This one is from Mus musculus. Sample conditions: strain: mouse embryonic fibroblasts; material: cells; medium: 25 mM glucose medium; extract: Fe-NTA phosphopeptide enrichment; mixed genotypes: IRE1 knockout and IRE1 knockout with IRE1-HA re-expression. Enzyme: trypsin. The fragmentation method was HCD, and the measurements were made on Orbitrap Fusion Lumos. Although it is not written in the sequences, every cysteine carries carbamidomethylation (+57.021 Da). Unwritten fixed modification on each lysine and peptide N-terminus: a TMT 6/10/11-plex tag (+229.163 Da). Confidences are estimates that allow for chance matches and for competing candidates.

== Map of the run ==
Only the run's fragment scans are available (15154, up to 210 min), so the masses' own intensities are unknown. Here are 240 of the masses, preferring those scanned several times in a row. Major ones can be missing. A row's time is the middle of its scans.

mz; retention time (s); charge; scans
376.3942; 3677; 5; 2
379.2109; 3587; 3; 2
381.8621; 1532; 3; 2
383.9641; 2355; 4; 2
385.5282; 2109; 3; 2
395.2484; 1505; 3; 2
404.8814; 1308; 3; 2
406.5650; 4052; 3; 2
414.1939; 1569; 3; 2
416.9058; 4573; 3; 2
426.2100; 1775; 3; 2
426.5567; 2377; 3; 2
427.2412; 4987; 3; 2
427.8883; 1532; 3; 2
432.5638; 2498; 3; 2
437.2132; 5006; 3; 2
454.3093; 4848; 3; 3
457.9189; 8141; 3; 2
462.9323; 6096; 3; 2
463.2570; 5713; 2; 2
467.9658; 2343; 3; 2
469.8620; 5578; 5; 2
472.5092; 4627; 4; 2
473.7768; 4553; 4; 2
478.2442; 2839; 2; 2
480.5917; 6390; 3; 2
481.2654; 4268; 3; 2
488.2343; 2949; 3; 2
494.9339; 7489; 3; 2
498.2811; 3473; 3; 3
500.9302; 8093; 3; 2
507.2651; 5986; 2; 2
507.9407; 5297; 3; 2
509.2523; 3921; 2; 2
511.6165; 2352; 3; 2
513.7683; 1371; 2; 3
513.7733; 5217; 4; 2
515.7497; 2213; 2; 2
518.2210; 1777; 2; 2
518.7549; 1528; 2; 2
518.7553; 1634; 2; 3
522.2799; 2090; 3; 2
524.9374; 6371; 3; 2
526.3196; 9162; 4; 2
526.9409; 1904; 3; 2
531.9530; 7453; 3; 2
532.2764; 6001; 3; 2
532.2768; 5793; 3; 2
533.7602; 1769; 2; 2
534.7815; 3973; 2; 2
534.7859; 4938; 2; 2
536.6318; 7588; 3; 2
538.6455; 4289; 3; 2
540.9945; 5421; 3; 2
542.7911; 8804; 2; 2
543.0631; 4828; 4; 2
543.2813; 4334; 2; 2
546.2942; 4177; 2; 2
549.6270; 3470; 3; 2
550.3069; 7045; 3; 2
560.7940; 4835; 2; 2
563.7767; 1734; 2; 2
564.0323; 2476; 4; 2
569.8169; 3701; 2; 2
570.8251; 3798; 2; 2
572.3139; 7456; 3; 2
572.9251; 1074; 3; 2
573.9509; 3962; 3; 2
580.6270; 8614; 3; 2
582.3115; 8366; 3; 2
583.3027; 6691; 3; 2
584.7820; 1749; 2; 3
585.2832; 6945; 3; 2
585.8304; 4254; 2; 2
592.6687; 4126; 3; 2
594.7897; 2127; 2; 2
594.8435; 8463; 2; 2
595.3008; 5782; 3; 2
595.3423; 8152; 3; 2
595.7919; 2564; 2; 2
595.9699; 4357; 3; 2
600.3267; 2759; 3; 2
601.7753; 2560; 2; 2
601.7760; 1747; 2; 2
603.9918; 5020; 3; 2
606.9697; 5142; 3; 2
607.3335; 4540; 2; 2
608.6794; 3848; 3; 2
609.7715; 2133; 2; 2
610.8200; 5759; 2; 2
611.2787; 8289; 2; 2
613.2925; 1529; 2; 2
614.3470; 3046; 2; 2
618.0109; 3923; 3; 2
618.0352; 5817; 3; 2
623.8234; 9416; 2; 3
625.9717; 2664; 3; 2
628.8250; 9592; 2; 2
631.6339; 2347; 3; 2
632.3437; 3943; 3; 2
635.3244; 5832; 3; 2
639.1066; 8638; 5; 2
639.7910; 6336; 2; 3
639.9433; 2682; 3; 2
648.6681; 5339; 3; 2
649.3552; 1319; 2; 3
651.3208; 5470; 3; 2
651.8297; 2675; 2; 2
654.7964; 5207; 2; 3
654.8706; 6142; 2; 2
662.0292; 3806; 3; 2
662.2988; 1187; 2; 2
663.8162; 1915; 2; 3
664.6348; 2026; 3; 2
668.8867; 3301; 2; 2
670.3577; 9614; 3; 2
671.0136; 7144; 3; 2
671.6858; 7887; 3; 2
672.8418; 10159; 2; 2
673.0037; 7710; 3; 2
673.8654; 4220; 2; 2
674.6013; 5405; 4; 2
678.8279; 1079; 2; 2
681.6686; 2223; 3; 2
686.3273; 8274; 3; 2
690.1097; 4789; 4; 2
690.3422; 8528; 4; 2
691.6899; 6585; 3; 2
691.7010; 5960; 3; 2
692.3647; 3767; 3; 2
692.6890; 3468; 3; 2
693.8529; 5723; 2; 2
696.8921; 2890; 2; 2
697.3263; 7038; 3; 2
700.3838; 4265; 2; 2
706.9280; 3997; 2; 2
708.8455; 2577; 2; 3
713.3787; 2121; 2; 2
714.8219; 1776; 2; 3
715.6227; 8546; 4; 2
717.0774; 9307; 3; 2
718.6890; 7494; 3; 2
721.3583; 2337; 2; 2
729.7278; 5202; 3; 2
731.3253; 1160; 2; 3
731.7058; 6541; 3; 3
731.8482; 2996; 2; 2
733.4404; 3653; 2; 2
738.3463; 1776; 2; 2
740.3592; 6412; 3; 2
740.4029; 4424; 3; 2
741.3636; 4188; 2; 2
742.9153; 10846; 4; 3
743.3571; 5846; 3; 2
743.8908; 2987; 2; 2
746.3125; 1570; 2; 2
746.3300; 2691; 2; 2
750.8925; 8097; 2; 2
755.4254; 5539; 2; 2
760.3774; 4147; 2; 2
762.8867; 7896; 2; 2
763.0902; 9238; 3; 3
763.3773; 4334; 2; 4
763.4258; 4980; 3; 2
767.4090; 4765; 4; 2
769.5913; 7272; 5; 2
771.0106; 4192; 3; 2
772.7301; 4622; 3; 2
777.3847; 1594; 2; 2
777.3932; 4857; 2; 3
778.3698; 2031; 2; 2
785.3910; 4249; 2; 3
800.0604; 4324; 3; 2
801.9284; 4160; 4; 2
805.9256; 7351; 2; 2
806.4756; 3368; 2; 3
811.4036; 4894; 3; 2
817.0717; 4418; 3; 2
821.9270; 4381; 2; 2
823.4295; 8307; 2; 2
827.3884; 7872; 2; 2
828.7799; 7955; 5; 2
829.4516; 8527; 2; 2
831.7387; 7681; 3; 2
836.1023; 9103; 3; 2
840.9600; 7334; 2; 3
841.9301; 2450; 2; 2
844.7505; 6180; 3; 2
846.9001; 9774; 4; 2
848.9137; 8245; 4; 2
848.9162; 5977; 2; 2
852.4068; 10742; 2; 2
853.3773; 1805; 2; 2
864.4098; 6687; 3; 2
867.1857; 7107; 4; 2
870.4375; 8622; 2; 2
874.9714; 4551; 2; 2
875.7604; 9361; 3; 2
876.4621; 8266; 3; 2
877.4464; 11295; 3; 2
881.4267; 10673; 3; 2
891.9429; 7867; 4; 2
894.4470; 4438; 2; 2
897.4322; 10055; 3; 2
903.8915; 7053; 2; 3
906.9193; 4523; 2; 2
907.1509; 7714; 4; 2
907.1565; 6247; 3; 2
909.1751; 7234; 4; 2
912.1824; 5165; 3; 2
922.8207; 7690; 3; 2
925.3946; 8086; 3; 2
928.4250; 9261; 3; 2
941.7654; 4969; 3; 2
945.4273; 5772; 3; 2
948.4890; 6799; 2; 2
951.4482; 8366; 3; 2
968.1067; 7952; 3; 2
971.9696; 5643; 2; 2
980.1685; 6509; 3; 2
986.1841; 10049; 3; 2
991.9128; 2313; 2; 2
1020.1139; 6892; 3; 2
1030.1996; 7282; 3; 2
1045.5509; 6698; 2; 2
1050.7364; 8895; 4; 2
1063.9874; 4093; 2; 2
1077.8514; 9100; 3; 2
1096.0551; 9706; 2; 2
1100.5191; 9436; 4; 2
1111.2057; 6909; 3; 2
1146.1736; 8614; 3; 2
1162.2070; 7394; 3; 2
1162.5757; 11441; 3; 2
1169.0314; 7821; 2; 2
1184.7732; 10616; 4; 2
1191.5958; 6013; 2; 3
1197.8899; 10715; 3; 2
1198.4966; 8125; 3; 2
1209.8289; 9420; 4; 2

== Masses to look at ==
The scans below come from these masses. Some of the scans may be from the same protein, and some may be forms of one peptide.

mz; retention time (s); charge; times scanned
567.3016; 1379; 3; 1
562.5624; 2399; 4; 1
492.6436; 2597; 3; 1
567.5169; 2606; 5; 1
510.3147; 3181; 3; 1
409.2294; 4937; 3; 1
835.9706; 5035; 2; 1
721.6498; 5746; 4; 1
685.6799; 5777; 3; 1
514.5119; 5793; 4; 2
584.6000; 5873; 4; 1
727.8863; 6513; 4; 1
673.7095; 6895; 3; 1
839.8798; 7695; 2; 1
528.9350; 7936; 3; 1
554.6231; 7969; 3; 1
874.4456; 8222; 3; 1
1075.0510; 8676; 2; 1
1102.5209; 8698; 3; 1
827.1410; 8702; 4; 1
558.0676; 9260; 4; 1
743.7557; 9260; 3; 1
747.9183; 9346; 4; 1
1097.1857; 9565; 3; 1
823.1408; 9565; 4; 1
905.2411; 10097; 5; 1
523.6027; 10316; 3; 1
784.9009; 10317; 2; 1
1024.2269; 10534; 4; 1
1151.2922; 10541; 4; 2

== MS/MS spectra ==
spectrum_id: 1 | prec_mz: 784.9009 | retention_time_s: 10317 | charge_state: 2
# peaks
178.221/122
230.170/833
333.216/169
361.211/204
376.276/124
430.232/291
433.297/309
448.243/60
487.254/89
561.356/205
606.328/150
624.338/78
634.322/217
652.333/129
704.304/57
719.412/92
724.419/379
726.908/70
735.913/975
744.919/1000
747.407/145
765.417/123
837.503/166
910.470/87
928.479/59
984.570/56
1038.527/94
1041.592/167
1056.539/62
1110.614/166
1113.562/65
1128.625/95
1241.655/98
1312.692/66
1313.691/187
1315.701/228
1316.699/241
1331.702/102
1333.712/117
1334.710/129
Candidate sequences: {"MS[Phospho]GFIYQGK": "99%"}
From: Rho guanine nucleotide exchange factor 7 (Arhgef7, Q9ES28)
Peaks accounted for:
y1: 376.276
y2: 433.297
y3: 561.356
y4: 724.419
y5: 837.503
y6: 984.570
y7: 1041.592
b1: 361.211
y8-H3PO4: 1110.614
b2-H3PO4: 430.232
b3-H3PO4: 487.254
b4-H3PO4: 634.322
b5-H3PO4: 747.407
b6-H3PO4: 910.470
b7-H3PO4: 1038.527
a1: 333.216
precursor-H3PO4++: 735.913
cleaved tag: 230.170

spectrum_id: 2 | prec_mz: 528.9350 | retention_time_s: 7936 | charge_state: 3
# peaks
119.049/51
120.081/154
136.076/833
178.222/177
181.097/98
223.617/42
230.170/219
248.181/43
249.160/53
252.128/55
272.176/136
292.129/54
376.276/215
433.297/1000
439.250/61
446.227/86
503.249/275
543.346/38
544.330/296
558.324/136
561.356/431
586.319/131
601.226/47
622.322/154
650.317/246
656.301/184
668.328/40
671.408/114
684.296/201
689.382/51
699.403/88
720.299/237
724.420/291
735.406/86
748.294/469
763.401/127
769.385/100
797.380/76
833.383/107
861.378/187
Against scan 1, the neutral mass is about 16.00 Da heavier. The peaks in common include that scan's y1, y2, y3 and y4.
Candidate sequences: {"M[Oxidation]S[Phospho]GFIYQGK": "99%"}
From: Rho guanine nucleotide exchange factor 7 (Arhgef7, Q9ES28)
Peaks accounted for:
y1: 376.276
y2: 433.297
y3: 561.356
y4: 724.420
b3: 601.226
b4: 748.294
b5: 861.378
y3-H2O: 543.346
y3-NH3: 544.330
b2-H3PO4: 446.227
b3-H3PO4: 503.249
b4-H3PO4: 650.317
b4-CH4SO: 684.296
b5-H3PO4: 763.401
b5-CH4SO: 797.380
a4: 720.299
a5: 833.383
int YQ: 292.129
immonium F: 120.081
immonium Y: 136.076
cleaved tag: 230.170

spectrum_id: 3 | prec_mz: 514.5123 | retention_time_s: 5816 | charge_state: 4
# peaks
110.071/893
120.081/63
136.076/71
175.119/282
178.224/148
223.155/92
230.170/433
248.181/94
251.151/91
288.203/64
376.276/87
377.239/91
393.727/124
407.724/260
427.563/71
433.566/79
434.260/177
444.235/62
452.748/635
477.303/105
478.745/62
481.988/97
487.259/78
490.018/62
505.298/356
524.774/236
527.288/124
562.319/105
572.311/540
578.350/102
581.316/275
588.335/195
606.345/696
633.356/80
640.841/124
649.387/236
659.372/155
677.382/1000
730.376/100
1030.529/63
Candidate sequences: {"FGATAHLGS[Phospho]PCKDR": "99%"}
From: ATP-dependent RNA helicase DDX24 (Ddx24, Q9ESV0)
Peaks accounted for:
y1: 175.119
y5++: 452.748
b1: 377.239
b2: 434.260
b3: 505.298
b4: 606.345
b5: 677.382
b6++: 407.724
y5-NH3++: 444.235
y6-H3PO4++: 487.259
y7-H3PO4: 1030.529
y8-H3PO4++: 572.311
y9-H3PO4++: 640.841
b4-H2O: 588.335
b5-H2O: 659.372
b9-H3PO4++: 527.288
a3: 477.303
a4: 578.350
a5: 649.387
precursor-H3PO4++++: 490.018
int HL-CO: 223.155
int HL: 251.151
int PCKD: 730.376
immonium H: 110.071
immonium F: 120.081
cleaved tag: 230.170

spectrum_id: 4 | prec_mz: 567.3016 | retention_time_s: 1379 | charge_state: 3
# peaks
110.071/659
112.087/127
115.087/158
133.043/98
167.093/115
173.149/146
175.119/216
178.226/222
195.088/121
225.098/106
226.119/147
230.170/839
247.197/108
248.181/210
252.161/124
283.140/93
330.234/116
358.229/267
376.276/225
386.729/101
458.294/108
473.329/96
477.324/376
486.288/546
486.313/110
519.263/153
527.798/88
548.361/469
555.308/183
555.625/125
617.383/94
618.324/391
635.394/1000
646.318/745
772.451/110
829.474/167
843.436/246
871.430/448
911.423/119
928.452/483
Candidate sequences: {"QQCPQGHSATK": "99%"}
From: Nucleolar and spindle-associated protein 1 (Nusap1, Q9ERH4)
Peaks accounted for:
y1: 376.276
y2: 477.324
y3: 548.361
y4: 635.394
y5: 772.451
y5++: 386.729
y6: 829.474
y8++: 527.798
b1: 358.229
b2: 486.288
b3: 646.318
b5: 871.430
b6: 928.452
y4-H2O: 617.383
b6-NH3: 911.423
a1: 330.234
a2: 458.294
a3: 618.324
a5: 843.436
int GH-CO: 167.093
int GH: 195.088
int HS: 225.098
int PQ: 226.119
int PQG: 283.140
immonium H: 110.071
immonium C(cam): 133.043
cleaved tag: 230.170

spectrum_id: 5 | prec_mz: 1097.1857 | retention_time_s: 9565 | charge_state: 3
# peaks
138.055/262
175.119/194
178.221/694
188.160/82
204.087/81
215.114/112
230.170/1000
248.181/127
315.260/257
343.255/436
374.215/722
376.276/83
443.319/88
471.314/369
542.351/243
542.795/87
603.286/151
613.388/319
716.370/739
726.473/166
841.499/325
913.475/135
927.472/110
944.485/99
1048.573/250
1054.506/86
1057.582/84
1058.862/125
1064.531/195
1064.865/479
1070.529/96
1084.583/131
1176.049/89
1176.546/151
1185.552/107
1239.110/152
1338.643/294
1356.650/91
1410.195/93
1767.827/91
Candidate sequences: {"LQAALDNEAGGRPAMEPGNGS[Phospho]LDLGGDAAGR": "90%"}
From: Heterogeneous nuclear ribonucleoprotein U (Hnrnpu, Q8VEK3)
Peaks accounted for:
y1: 175.119
y4: 374.215
y7: 603.286
y8: 716.370
y10: 944.485
b1: 343.255
b2: 471.314
b3: 542.351
b4: 613.388
b5: 726.473
b6: 841.499
b8: 1084.583
b16++: 927.472
y2-NH3: 215.114
y12-H3PO4: 1070.529
y15-H3PO4: 1338.643
y23-H3PO4++: 1054.506
y25-H3PO4++: 1176.049
a1: 315.260
a2: 443.319
precursor-H3PO4+++: 1064.531
cleaved tag: 230.170
precursor-H3PO4+++ isotope: 1064.865
y25-H3PO4++ isotope: 1176.546

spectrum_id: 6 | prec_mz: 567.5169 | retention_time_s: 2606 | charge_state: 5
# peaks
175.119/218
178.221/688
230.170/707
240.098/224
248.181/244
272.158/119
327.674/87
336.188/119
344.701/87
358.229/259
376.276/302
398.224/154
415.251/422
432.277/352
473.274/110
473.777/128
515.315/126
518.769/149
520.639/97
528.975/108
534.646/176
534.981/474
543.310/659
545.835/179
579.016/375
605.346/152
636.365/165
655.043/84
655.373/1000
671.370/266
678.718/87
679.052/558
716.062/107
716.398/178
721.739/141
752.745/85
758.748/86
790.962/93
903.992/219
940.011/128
Candidate sequences: {"QGQQQAGGDGKTEQKGGDK": "99%"}
From: Heterogeneous nuclear ribonucleoprotein U (Hnrnpu, Q8VEK3)
Peaks accounted for:
y1: 376.276
y4: 605.346
y6++: 545.835
y10+++: 579.016
y12+++: 636.365
y13+++: 655.373
y14+++: 679.052
y15+++: 721.739
b1: 358.229
b2: 415.251
b3: 543.310
b4: 671.370
b2-NH3: 398.224
a3: 515.315
cleaved tag: 230.170

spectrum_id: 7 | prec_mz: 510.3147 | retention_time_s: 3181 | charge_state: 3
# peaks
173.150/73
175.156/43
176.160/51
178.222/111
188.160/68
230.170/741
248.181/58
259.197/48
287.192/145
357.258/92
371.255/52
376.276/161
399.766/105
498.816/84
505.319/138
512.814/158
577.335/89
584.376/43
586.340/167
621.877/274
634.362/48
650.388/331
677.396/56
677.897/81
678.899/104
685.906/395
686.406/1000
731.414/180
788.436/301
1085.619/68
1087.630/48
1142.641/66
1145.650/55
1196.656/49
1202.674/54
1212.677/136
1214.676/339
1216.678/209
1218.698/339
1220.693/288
Candidate sequences: {"GPKGPEEK": "99%"}
From: Heterogeneous nuclear ribonucleoprotein U (Hnrnpu, Q8VEK3)
Peaks accounted for:
y1: 376.276
y2: 505.319
y3: 634.362
y4: 731.414
y5: 788.436
y7++: 621.877
b1: 287.192
b3++: 371.255
b4++: 399.766
b6++: 512.814
b7++: 577.335
a1: 259.197
cleaved tag: 230.170

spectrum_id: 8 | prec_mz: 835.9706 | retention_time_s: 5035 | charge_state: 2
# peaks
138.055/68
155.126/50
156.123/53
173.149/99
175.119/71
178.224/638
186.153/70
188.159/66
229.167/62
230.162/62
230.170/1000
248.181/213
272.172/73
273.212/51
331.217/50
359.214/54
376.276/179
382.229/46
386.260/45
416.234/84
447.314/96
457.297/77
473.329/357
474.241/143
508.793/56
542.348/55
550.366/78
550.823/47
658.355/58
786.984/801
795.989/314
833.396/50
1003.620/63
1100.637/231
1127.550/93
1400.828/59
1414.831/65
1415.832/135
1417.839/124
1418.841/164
Candidate sequences: {"EDLSKS[Phospho]PK": "95%", "EDLS[Phospho]KSPK": "5%"}
Same sequence; the site is what is uncertain.
From: Rho guanine nucleotide exchange factor 7 (Arhgef7, Q9ES28)
Peaks accounted for under the best match:
y1: 376.276
y2: 473.329
b1: 359.214
b2: 474.241
y3-H3PO4: 542.348
y6-H3PO4++: 550.366
b6-H3PO4: 1100.637
b6-H3PO4++: 550.823
a1: 331.217
precursor-H3PO4++: 786.984
cleaved tag: 230.170

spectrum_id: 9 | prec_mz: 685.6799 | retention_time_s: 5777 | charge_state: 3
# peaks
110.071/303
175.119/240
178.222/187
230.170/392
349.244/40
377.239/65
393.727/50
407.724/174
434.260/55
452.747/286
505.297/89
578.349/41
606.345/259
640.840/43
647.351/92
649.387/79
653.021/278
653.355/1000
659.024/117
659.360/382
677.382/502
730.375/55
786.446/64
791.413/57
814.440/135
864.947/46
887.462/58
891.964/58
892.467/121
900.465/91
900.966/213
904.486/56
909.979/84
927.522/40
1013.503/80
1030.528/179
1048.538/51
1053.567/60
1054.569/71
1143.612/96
Same neutral mass as scan 3, in a different charge state. Shared peaks include scan 3's b1, b2, b3, b4, b5, b6++, y1 and y5++.
Candidate sequences: {"FGATAHLGS[Phospho]PCKDR": "99%"}
From: ATP-dependent RNA helicase DDX24 (Ddx24, Q9ESV0)
Peaks accounted for:
y1: 175.119
y5: 904.486
y5++: 452.747
b1: 377.239
b2: 434.260
b3: 505.297
b4: 606.345
b5: 677.382
b6: 814.440
b6++: 407.724
b7: 927.522
y5-NH3: 887.462
y7-H3PO4: 1030.528
y8-H3PO4: 1143.612
y9-H3PO4++: 640.840
b9-H3PO4: 1053.567
b13-H3PO4++: 891.964
a1: 349.244
a4: 578.349
a5: 649.387
a6: 786.446
precursor-H3PO4+++: 653.021
int PCKD: 730.375
immonium H: 110.071
cleaved tag: 230.170
b13-H3PO4++ isotope: 892.467
b9-H3PO4 isotope: 1054.569

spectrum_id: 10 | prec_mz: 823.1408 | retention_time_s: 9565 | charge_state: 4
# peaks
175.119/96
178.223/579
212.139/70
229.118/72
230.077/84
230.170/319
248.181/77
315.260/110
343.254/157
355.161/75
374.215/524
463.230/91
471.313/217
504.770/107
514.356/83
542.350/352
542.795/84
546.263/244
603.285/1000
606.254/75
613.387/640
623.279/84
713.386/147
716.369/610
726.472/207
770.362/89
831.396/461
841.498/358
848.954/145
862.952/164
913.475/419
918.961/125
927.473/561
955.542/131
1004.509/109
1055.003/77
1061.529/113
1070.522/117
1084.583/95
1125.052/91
Same neutral mass as scan 5, at another charge and at about the same time. Shared peaks include that scan's b5, b6, b8, b16++, y1, y4, y7 and y8.
Candidate sequences: {"LQAALDNEAGGRPAMEPGNGS[Phospho]LDLGGDAAGR": "99%"}
From: Heterogeneous nuclear ribonucleoprotein U (Hnrnpu, Q8VEK3)
Peaks accounted for:
y1: 175.119
y4: 374.215
y6: 546.263
y7: 603.285
y8: 716.369
y9: 831.396
b1: 343.254
b2: 471.313
b3: 542.350
b4: 613.387
b5: 726.472
b6: 841.498
b7: 955.542
b8: 1084.583
b12++: 713.386
b15++: 862.952
b16++: 927.473
b18++: 1004.509
b19++: 1061.529
y12-H3PO4: 1070.522
b16-NH3++: 918.961
a1: 315.260
a3: 514.356
int LD: 229.118
int DN: 230.077
cleaved tag: 230.170

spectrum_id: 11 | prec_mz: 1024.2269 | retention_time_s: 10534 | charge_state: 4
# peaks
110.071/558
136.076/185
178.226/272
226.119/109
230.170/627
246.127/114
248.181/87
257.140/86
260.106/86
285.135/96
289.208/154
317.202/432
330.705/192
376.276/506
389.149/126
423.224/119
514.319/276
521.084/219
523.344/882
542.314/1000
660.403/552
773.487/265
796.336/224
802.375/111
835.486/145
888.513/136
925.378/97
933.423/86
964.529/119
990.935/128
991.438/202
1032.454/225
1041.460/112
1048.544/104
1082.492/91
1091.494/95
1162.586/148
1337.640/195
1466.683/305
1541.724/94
Candidate sequences: {"SPQPPVEEEDEHFDDTVVCLDTYNCDLHFK": "99%"}
From: Heterogeneous nuclear ribonucleoprotein U (Hnrnpu, Q8VEK3)
Peaks accounted for:
y1: 376.276
y2: 523.344
y3: 660.403
y3++: 330.705
y4: 773.487
y5: 888.513
y6: 1048.544
y7: 1162.586
y10: 1541.724
b1: 317.202
b3: 542.314
b6: 835.486
b7: 964.529
b10: 1337.640
b11: 1466.683
b12++: 802.375
b14++: 933.423
b15++: 990.935
b16++: 1041.460
b16-H2O++: 1032.454
a1: 289.208
a3: 514.319
int PQ: 226.119
int HF-CO: 257.140
int VC: 260.106
int HF: 285.135
int CLD: 389.149
int PPVE: 423.224
immonium H: 110.071
immonium Y: 136.076
cleaved tag: 230.170
b15++ isotope: 991.438

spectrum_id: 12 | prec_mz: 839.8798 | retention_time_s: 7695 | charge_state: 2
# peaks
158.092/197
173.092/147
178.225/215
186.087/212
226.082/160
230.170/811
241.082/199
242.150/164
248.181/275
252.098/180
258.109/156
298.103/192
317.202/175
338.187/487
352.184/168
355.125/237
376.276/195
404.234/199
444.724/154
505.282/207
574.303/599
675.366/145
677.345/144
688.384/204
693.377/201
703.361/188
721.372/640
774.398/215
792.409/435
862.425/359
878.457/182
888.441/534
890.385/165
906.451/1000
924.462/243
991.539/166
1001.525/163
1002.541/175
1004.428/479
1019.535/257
Candidate sequences: {"SSTS[Phospho]FANIQENAT": "98%"}
From: Osteopetrosis-associated transmembrane protein 1 (Ostm1, Q8BGT0)
Peaks accounted for:
b1: 317.202
b2: 404.234
b3: 505.282
b6: 890.385
b7: 1004.428
y2-H2O: 173.092
b4-H3PO4: 574.303
b5-H3PO4: 721.372
b6-H3PO4: 792.409
b7-H3PO4: 906.451
b8-H3PO4: 1019.535
cleaved tag: 230.170

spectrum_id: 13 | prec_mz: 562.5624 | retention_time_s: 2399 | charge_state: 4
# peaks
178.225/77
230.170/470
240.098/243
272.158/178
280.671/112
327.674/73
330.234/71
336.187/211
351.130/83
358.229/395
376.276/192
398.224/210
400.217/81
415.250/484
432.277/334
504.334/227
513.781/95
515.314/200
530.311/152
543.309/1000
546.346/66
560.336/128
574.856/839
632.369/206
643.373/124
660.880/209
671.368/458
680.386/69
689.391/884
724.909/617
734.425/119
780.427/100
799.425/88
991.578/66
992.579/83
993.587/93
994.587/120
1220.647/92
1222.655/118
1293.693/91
Against scan 6, this peptide measures about 586.33 Da lighter. The peaks in common include scan 6's b1, b2, b3, b4 and y1.
Candidate sequences: {"QGQQQAGGDGKTEQK": "99%"}
From: Heterogeneous nuclear ribonucleoprotein U (Hnrnpu, Q8VEK3)
Peaks accounted for:
y1: 376.276
y2: 504.334
y4: 734.425
y5++: 546.346
y6++: 574.856
y7++: 632.369
y8++: 660.880
y9++: 689.391
y10++: 724.909
b1: 358.229
b2: 415.250
b3: 543.309
b4: 671.368
b5: 799.425
y9-H2O++: 680.386
y11-NH3++: 780.427
b2-NH3: 398.224
a1: 330.234
a3: 515.314
a4: 643.373
int DGK: 530.311
cleaved tag: 230.170

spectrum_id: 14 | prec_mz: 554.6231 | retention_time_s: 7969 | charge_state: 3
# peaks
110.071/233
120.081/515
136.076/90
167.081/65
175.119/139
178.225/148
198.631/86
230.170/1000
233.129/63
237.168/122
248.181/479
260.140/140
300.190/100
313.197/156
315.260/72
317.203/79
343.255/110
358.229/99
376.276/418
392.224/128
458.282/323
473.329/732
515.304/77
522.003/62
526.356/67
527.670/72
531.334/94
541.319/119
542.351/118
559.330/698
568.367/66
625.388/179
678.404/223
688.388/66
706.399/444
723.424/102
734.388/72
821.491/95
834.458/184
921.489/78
Candidate sequences: {"LDTFQSTS[Phospho]PK": "95%"}
From: ATP-dependent RNA helicase DDX24 (Ddx24, Q9ESV0)
Peaks accounted for:
y1: 376.276
y2: 473.329
y2++: 237.168
b1: 343.255
b2: 458.282
b3: 559.330
b4: 706.399
b5: 834.458
b6: 921.489
y3-H3PO4: 542.351
b3-H2O: 541.319
b4-H2O: 688.388
a1: 315.260
a3: 531.334
a4: 678.404
immonium F: 120.081
cleaved tag: 230.170

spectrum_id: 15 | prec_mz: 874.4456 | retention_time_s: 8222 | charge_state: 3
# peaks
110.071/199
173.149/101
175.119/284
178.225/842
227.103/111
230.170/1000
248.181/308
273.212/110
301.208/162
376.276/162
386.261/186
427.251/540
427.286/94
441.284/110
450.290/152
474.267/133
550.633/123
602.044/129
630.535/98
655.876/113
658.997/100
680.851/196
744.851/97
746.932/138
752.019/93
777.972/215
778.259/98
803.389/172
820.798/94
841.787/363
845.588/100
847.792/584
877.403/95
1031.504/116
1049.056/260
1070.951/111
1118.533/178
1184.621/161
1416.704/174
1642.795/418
Candidate sequences: {"AGS[Phospho]PKPEANLSVEAEEIGER": "90%"}
From: InaD-like protein (Patj, Q63ZW7)
Peaks accounted for:
y1: 175.119
y4: 474.267
y7: 803.389
y9: 1031.504
y10: 1118.533
y13: 1416.704
y15: 1642.795
y17++: 1049.056
b1: 301.208
b3-H3PO4: 427.251
b5-H3PO4++: 441.284
b11-H3PO4++: 746.932
a1: 273.212
precursor-H3PO4+++: 841.787
cleaved tag: 230.170

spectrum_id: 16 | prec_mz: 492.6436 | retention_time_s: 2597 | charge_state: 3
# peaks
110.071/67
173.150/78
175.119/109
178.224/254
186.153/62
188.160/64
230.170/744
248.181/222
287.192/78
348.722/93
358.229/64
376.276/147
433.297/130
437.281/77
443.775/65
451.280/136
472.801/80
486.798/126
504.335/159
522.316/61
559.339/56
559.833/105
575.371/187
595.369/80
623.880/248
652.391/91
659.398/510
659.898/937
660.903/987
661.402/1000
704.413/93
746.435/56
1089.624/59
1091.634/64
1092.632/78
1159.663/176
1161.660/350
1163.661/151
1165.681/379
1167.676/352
Candidate sequences: {"GAGKEAAGK": "90%"}
From: Heterogeneous nuclear ribonucleoprotein U (Hnrnpu, Q8VEK3)
Peaks accounted for:
y1: 376.276
y2: 433.297
y3: 504.335
y4: 575.371
y5: 704.413
y8++: 595.369
b1: 287.192
b2: 358.229
b5++: 451.280
b6++: 486.798
b7++: 522.316
cleaved tag: 230.170

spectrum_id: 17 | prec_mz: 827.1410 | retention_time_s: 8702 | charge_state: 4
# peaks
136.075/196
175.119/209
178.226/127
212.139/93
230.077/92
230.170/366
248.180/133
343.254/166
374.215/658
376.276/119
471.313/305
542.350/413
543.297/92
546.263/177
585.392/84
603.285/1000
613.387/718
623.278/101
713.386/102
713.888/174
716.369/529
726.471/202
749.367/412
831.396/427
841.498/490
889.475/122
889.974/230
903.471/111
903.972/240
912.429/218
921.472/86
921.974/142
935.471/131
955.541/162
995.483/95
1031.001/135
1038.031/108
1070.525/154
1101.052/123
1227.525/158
Against scan 5, this peptide measures about 16.00 Da heavier. Shared peaks include scan 5's b3, b4, b5, b6, y1, y4, y7 and y8. Shifted by that mass, divided by the ion's charge: that scan's b16++ to 935.471.
Candidate sequences: {"LQAALDNEAGGRPAM[Oxidation]EPGNGS[Phospho]LDLGGDAAGR": "99%"}
From: Heterogeneous nuclear ribonucleoprotein U (Hnrnpu, Q8VEK3)
Peaks accounted for:
y1: 175.119
y4: 374.215
y6: 546.263
y7: 603.285
y8: 716.369
y9: 831.396
b1: 343.254
b2: 471.313
b3: 542.350
b4: 613.387
b5: 726.471
b6: 841.498
b7: 955.541
b12++: 713.386
b16++: 935.471
y12-H3PO4: 1070.525
a4: 585.392
int DN: 230.077
cleaved tag: 230.170
b12++ isotope: 713.888

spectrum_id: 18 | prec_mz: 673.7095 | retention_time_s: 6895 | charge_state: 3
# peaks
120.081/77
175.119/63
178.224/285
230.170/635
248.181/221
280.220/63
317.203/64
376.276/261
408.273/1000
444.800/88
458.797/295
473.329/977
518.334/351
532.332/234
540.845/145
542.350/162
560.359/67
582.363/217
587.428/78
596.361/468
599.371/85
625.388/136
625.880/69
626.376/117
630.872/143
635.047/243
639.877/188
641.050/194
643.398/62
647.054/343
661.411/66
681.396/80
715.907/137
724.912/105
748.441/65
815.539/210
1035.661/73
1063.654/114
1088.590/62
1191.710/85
Relative to scan 14, this peptide measures about 357.26 Da heavier. Recurring here: scan 14's y1 and y2. Shifted by that mass: that scan's b2 to 815.539 (b3 here), b4 to 1063.654 (b5 here), b5 to 1191.710 (b6 here).
Candidate sequences: {"KLDTFQS[Phospho]TSPK": "90%", "KLDTFQST[Phospho]SPK": "5%"}
Same sequence; the site is what is uncertain.
From: ATP-dependent RNA helicase DDX24 (Ddx24, Q9ESV0)
Peaks accounted for under the best match:
y1: 376.276
y2: 473.329
y3: 560.359
y4: 661.411
b1: 587.428
b3: 815.539
b3++: 408.273
b4++: 458.797
b5: 1063.654
b5++: 532.332
b6: 1191.710
b6++: 596.361
y3-H2O: 542.350
y4-H2O: 643.398
b7-H3PO4++: 630.872
b8-H3PO4++: 681.396
b9-H3PO4++: 724.912
a5: 1035.661
precursor-H3PO4+++: 641.050
immonium F: 120.081
cleaved tag: 230.170

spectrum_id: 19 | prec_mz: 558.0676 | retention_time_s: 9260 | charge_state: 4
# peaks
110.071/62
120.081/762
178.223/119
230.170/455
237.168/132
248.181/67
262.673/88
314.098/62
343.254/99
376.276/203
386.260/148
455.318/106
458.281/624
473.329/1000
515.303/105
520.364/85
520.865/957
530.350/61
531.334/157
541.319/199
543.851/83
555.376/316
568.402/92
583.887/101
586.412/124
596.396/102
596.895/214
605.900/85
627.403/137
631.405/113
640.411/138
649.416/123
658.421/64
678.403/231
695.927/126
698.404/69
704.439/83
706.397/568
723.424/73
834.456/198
Compared with scan 14, this peptide measures about 567.39 Da heavier. Shared peaks include scan 14's b1, b2, b4, b5, y1, y2 and y2++.
Candidate sequences: {"LDTFQSTS[Phospho]PKLPK": "98%"}
From: ATP-dependent RNA helicase DDX24 (Ddx24, Q9ESV0)
Peaks accounted for:
y1: 376.276
y2: 473.329
y2++: 237.168
y3: 586.412
y5++: 520.865
y8++: 698.404
b1: 343.254
b2: 458.281
b4: 706.397
b5: 834.456
y2-H2O: 455.318
y3-H2O: 568.402
y6-H3PO4++: 555.376
y7-H3PO4++: 605.900
y8-H3PO4++: 649.416
b3-H2O: 541.319
a3: 531.334
a4: 678.403
immonium F: 120.081
cleaved tag: 230.170

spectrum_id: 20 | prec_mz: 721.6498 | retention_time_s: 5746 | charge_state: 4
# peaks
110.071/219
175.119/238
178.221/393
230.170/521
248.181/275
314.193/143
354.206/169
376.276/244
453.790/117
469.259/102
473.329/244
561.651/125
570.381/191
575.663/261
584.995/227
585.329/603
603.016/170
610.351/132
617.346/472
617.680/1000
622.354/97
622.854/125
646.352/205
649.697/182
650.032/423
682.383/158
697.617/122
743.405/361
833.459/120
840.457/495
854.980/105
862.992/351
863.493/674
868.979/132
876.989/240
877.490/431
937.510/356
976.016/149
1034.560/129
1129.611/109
Candidate sequences: {"SGPRPPLPPDRPGAGAPPPPPPSTSVR": "90%"}
From: WAS/WASL-interacting protein family member 1 (Wipf1, Q8K1I7)
Peaks accounted for:
y1: 175.119
y6: 646.352
y7: 743.405
y8: 840.457
y9: 937.510
y9++: 469.259
y10: 1034.560
b4++: 314.193
b10++: 622.354
b16++: 876.989
b16+++: 584.995
b17+++: 617.346
b18+++: 649.697
b4-NH3: 610.351
b5-NH3++: 354.206
cleaved tag: 230.170
b17+++ isotope: 617.680
b10++ isotope: 622.854
b16++ isotope: 877.490

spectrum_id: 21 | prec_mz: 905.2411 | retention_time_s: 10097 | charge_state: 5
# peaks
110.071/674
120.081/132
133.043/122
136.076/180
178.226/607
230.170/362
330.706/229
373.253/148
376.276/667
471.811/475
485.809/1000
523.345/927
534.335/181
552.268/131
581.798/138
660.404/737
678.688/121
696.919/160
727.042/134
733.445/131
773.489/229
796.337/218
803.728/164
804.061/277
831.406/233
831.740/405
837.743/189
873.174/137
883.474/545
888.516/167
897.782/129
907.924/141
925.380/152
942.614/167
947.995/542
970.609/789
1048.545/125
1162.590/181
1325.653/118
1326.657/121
Compared with scan 11, this peptide measures about 428.29 Da heavier. The peaks in common include scan 11's y1, y2, y3, y3++, y4, y5, y6 and y7. Moved by the same mass: that scan's b3 to 970.609 (b5 here).
Candidate sequences: {"AKSPQPPVEEEDEHFDDTVVCLDTYNCDLHFK": "99%"}
From: Heterogeneous nuclear ribonucleoprotein U (Hnrnpu, Q8VEK3)
Peaks accounted for:
y1: 376.276
y2: 523.345
y3: 660.404
y3++: 330.706
y4: 773.489
y5: 888.516
y6: 1048.545
y7: 1162.590
y7++: 581.798
y8: 1325.653
y12++: 907.924
b3++: 373.253
b5: 970.609
b5++: 485.809
b6++: 534.335
b9++: 696.919
b12++: 883.474
b13++: 947.995
b15+++: 727.042
b17+++: 803.728
a5: 942.614
int PPVEE: 552.268
immonium H: 110.071
immonium F: 120.081
immonium C(cam): 133.043
immonium Y: 136.076
cleaved tag: 230.170
b17+++ isotope: 804.061
y8 isotope: 1326.657

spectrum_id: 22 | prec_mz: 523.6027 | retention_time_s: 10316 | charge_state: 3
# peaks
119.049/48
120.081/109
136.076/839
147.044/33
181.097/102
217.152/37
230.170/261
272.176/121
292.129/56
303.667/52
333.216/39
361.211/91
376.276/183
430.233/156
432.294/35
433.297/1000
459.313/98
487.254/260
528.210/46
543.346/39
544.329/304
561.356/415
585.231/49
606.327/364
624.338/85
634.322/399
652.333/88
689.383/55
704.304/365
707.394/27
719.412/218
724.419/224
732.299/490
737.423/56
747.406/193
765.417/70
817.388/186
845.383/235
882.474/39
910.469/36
Same neutral mass as scan 1, at another charge and at about the same time. Shared peaks include scan 1's b1, y1, y2, y3 and y4.
Candidate sequences: {"MS[Phospho]GFIYQGK": "99%"}
From: Rho guanine nucleotide exchange factor 7 (Arhgef7, Q9ES28)
Peaks accounted for:
y1: 376.276
y2: 433.297
y2++: 217.152
y3: 561.356
y4: 724.419
b1: 361.211
b2: 528.210
b3: 585.231
b4: 732.299
b5: 845.383
y3-H2O: 543.346
y3-NH3: 544.329
y4-NH3: 707.394
b2-H3PO4: 430.233
b3-H3PO4: 487.254
b4-H3PO4: 634.322
b5-H3PO4: 747.406
b6-H3PO4: 910.469
a1: 333.216
a4: 704.304
a5: 817.388
int YQ: 292.129
immonium F: 120.081
immonium Y: 136.076
cleaved tag: 230.170

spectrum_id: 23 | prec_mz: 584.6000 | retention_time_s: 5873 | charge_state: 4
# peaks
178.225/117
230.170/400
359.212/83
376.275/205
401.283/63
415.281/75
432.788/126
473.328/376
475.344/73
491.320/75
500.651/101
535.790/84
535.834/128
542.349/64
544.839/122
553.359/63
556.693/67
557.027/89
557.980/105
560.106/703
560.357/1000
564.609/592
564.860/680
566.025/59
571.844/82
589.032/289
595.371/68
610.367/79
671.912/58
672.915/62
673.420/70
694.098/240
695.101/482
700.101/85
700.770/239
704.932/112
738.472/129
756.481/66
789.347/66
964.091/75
Candidate sequences: {"EIKPS[Phospho]EKPVSPK": "70%", "EIKPSEKPVS[Phospho]PK": "30%"}
Same sequence; the site is what is uncertain.
From: Rho guanine nucleotide exchange factor 7 (Arhgef7, Q9ES28)
Peaks accounted for under the best match:
y1: 376.275
y2: 473.328
y3: 560.357
y5: 756.481
b1: 359.212
b3++: 415.281
y3-H2O: 542.349
y5-H2O: 738.472
y9-H3PO4++: 704.932
precursor-H3PO4++++: 560.106
cleaved tag: 230.170

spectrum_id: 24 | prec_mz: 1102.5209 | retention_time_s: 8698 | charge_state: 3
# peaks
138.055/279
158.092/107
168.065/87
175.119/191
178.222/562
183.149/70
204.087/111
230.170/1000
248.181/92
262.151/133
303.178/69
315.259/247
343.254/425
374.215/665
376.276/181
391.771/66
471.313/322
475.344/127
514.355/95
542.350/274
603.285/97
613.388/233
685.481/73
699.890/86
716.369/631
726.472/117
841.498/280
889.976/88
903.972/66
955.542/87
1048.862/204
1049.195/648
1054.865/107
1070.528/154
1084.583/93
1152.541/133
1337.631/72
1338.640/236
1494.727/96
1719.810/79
Same neutral mass as scan 17, at another charge and at about the same time. Shared peaks include scan 17's b4, b5, b6, b7, y1, y4, y7 and y8.
Candidate sequences: {"LQAALDNEAGGRPAM[Oxidation]EPGNGS[Phospho]LDLGGDAAGR": "99%"}
From: Heterogeneous nuclear ribonucleoprotein U (Hnrnpu, Q8VEK3)
Peaks accounted for:
y1: 175.119
y3: 303.178
y4: 374.215
y7: 603.285
y8: 716.369
b1: 343.254
b2: 471.313
b3: 542.350
b4: 613.388
b5: 726.472
b6: 841.498
b7: 955.542
b8: 1084.583
y1-NH3: 158.092
y12-H3PO4: 1070.528
y15-H3PO4: 1338.640
a1: 315.259
a3: 514.355
cleaved tag: 230.170

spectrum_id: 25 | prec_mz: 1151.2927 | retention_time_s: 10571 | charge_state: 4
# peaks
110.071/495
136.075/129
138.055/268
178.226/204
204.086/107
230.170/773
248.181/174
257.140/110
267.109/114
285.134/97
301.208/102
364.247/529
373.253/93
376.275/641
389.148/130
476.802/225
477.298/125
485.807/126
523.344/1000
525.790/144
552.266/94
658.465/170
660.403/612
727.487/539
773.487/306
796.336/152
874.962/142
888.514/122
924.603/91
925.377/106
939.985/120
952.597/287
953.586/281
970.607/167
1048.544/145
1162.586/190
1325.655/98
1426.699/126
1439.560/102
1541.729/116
Compared with scan 21, the neutral mass is about 79.97 Da heavier. The peaks in common include that scan's y1, y2, y3, y4, y5, y6, y7 and y8. Shifted by that mass, divided by the ion's charge: that scan's b5++ to 525.790.
Candidate sequences: {"AKS[Phospho]PQPPVEEEDEHFDDTVVCLDTYNCDLHFK": "85%"}
From: Heterogeneous nuclear ribonucleoprotein U (Hnrnpu, Q8VEK3)
Peaks accounted for:
y1: 376.275
y2: 523.344
y3: 660.403
y4: 773.487
y5: 888.514
y6: 1048.544
y7: 1162.586
y8: 1325.655
y9: 1426.699
y10: 1541.729
b1: 301.208
b2: 658.465
b5++: 525.790
b3-H3PO4: 727.487
b3-H3PO4++: 364.247
b5-H3PO4: 952.597
b5-H3PO4++: 476.802
int HF-CO: 257.140
int EH: 267.109
int HF: 285.134
int CLD: 389.148
int PPVEE: 552.266
immonium H: 110.071
immonium Y: 136.075
cleaved tag: 230.170

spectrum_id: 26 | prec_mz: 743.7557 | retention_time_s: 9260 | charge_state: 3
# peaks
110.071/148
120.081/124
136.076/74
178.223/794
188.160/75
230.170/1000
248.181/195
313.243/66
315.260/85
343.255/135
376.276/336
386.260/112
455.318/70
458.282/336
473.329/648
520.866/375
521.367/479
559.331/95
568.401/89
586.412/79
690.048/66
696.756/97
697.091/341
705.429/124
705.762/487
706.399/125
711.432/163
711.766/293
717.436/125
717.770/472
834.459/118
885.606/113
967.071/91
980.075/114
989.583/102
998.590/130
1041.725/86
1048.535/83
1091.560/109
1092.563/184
Same neutral mass as scan 19, in a different charge state and at about the same time. The peaks in common include that scan's b1, b2, b4, b5, y1, y2, y3 and y5++.
Candidate sequences: {"LDTFQSTS[Phospho]PKLPK": "55%", "LDTFQS[Phospho]TSPKLPK": "25%", "LDTFQST[Phospho]SPKLPK": "15%"}
Same sequence; the site is what is uncertain.
From: ATP-dependent RNA helicase DDX24 (Ddx24, Q9ESV0)
Peaks accounted for under the best match:
y1: 376.276
y2: 473.329
y3: 586.412
y5++: 520.866
b1: 343.255
b2: 458.282
b3: 559.331
b4: 706.399
b5: 834.459
y2-H2O: 455.318
y3-H2O: 568.401
b8-H3PO4: 1091.560
a1: 315.260
immonium F: 120.081
cleaved tag: 230.170
y5++ isotope: 521.367

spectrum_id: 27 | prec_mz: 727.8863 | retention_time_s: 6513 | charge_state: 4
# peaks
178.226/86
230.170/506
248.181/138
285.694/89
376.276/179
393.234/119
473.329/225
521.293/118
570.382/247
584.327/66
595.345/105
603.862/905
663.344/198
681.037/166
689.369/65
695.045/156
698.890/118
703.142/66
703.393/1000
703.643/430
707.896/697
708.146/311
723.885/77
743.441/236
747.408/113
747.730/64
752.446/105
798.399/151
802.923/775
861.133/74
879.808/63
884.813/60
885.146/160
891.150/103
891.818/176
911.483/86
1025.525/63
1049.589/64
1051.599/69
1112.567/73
Candidate sequences: {"YQYGGLNSGRPVT[Phospho]PPRTANPPK": "98%"}
From: Serine/threonine-protein phosphatase PP1-beta catalytic subunit (Ppp1cb, P62141)
Peaks accounted for:
y1: 376.276
y2: 473.329
y3: 570.382
y3++: 285.694
y9++: 603.862
b1: 393.234
b2: 521.293
b5: 798.399
b6: 911.483
b7: 1025.525
b8: 1112.567
b10++: 663.344
y9-NH3++: 595.345
y12-H3PO4++: 743.441
b13-H3PO4++: 802.923
precursor-H3PO4++++: 703.393
cleaved tag: 230.170
precursor-H3PO4++++ isotope: 703.643

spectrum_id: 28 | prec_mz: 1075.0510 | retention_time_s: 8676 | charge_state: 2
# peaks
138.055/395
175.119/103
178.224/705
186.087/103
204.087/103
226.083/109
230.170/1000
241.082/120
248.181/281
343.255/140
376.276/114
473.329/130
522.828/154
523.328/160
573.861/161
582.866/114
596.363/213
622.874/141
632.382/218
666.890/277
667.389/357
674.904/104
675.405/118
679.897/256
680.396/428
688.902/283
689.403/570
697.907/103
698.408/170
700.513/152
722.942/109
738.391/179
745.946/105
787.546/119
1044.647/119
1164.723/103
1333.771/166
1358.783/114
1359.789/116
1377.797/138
Candidate sequences: {"LKSSTS[Phospho]FANIQENAT": "30%", "LKSS[Phospho]TSFANIQENAT": "30%", "LKSST[Phospho]SFANIQENAT": "25%"}
Same sequence; the site is what is uncertain.
From: Osteopetrosis-associated transmembrane protein 1 (Ostm1, Q8BGT0)
Peaks accounted for under the best match:
b1: 343.255
b2: 700.513
b3: 787.546
b6-H3PO4: 1044.647
b7-H3PO4++: 596.363
b9-H3PO4++: 688.902
cleaved tag: 230.170

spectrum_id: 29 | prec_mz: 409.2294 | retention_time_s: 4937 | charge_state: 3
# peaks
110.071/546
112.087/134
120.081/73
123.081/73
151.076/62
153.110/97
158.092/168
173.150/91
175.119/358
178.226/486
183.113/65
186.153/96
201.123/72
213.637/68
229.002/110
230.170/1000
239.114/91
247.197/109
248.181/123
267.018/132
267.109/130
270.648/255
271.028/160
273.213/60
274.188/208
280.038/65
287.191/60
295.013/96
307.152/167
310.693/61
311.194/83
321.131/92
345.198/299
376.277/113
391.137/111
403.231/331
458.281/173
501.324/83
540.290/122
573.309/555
Candidate sequences: {"DIDIHEVR": "99%"}
From: Heterogeneous nuclear ribonucleoprotein U (Hnrnpu, Q8VEK3)
Peaks accounted for:
y1: 175.119
y2: 274.188
y3: 403.231
y4: 540.290
y4++: 270.648
b1: 345.198
b2: 458.281
b3: 573.309
y1-NH3: 158.092
int HE-CO: 239.114
int HE: 267.109
immonium H: 110.071
immonium R-NH3: 112.087
cleaved tag: 230.170

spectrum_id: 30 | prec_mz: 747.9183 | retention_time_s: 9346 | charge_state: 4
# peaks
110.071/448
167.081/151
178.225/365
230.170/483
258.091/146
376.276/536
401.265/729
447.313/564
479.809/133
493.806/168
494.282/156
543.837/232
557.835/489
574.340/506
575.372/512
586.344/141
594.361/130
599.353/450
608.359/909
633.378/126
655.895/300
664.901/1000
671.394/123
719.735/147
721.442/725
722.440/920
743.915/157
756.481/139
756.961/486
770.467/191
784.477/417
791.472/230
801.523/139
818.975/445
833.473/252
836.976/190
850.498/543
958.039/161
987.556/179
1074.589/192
Candidate sequences: {"KVDGQQTIIACIESHQFQAK": "99%"}
From: F-actin-capping protein subunit alpha-2 (Capza2, P47754)
Peaks accounted for:
y1: 376.276
y2: 447.313
y3: 575.372
y4: 722.440
y5: 850.498
y6: 987.556
y6++: 494.282
y7: 1074.589
b3: 801.523
b3++: 401.265
b5++: 493.806
b6++: 557.835
b7++: 608.359
b8++: 664.901
b9++: 721.442
b10++: 756.961
b11++: 836.976
b13++: 958.039
y5-NH3: 833.473
b7-H2O++: 599.353
b8-H2O++: 655.895
immonium H: 110.071
cleaved tag: 230.170

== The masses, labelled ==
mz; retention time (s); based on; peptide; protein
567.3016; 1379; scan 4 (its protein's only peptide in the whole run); QQCPQGHSATK; Nusap1 (rests on one peptide)
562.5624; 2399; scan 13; QGQQQAGGDGKTEQK; Hnrnpu
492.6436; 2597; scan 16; GAGKEAAGK; Hnrnpu
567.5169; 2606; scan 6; QGQQQAGGDGKTEQKGGDK; Hnrnpu
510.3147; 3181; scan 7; GPKGPEEK; Hnrnpu
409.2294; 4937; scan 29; DIDIHEVR; Hnrnpu
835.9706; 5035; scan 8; EDLSKS[Phospho]PK (site uncertain); Arhgef7
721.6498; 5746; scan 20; SGPRPPLPPDRPGAGAPPPPPPSTSVR; Wipf1
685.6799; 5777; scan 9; FGATAHLGS[Phospho]PCKDR; Ddx24
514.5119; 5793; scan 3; FGATAHLGS[Phospho]PCKDR; Ddx24
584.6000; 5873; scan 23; EIKPS[Phospho]EKPVSPK (site uncertain); Arhgef7
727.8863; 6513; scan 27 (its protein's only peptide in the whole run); YQYGGLNSGRPVT[Phospho]PPRTANPPK; Ppp1cb (rests on one peptide)
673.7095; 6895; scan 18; KLDTFQS[Phospho]TSPK (site uncertain); Ddx24
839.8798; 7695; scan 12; SSTS[Phospho]FANIQENAT; Ostm1
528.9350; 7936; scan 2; M[Oxidation]S[Phospho]GFIYQGK; Arhgef7
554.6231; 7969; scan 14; LDTFQSTS[Phospho]PK; Ddx24
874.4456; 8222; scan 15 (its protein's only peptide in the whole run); AGS[Phospho]PKPEANLSVEAEEIGER; Patj (rests on one peptide)
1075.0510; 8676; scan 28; LKSSTS[Phospho]FANIQENAT (site uncertain); Ostm1
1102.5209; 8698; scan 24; LQAALDNEAGGRPAM[Oxidation]EPGNGS[Phospho]LDLGGDAAGR; Hnrnpu
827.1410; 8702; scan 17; LQAALDNEAGGRPAM[Oxidation]EPGNGS[Phospho]LDLGGDAAGR; Hnrnpu
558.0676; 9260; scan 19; LDTFQSTS[Phospho]PKLPK; Ddx24
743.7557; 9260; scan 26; LDTFQSTS[Phospho]PKLPK (site uncertain); Ddx24
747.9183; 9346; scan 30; KVDGQQTIIACIESHQFQAK; Capza2
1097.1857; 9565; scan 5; LQAALDNEAGGRPAMEPGNGS[Phospho]LDLGGDAAGR; Hnrnpu
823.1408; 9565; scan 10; LQAALDNEAGGRPAMEPGNGS[Phospho]LDLGGDAAGR; Hnrnpu
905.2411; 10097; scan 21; AKSPQPPVEEEDEHFDDTVVCLDTYNCDLHFK; Hnrnpu
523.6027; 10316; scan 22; MS[Phospho]GFIYQGK; Arhgef7
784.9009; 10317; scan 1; MS[Phospho]GFIYQGK; Arhgef7
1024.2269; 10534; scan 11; SPQPPVEEEDEHFDDTVVCLDTYNCDLHFK; Hnrnpu
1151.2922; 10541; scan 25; AKS[Phospho]PQPPVEEEDEHFDDTVVCLDTYNCDLHFK; Hnrnpu

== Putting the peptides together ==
- Scans 1, 2, 8, 22 and 23: 3 peptides of Rho guanine nucleotide exchange factor 7 (Arhgef7, Q9ES28). These scans cover residues 219-230, 496-504 and 650-657 of its 862 residues.
- Scans 3, 9, 14, 18, 19 and 26: 4 peptides of ATP-dependent RNA helicase DDX24 (Ddx24, Q9ESV0). These scans cover residues 162-175 and 280-293 of its 857 residues.
- Scans 5, 6, 7, 10, 11, 13, 16, 17, 21, 24, 25 and 29: 8 peptides of Heterogeneous nuclear ribonucleoprotein U (Hnrnpu, Q8VEK3). These scans cover residues 38-68, 173-181, 200-218, 245-276, 329-336 and 463-470 of its 800 residues.
- Scans 12 and 28: 2 peptides of Osteopetrosis-associated transmembrane protein 1 (Ostm1, Q8BGT0). These scans cover residues 324-338 of its 338 residues.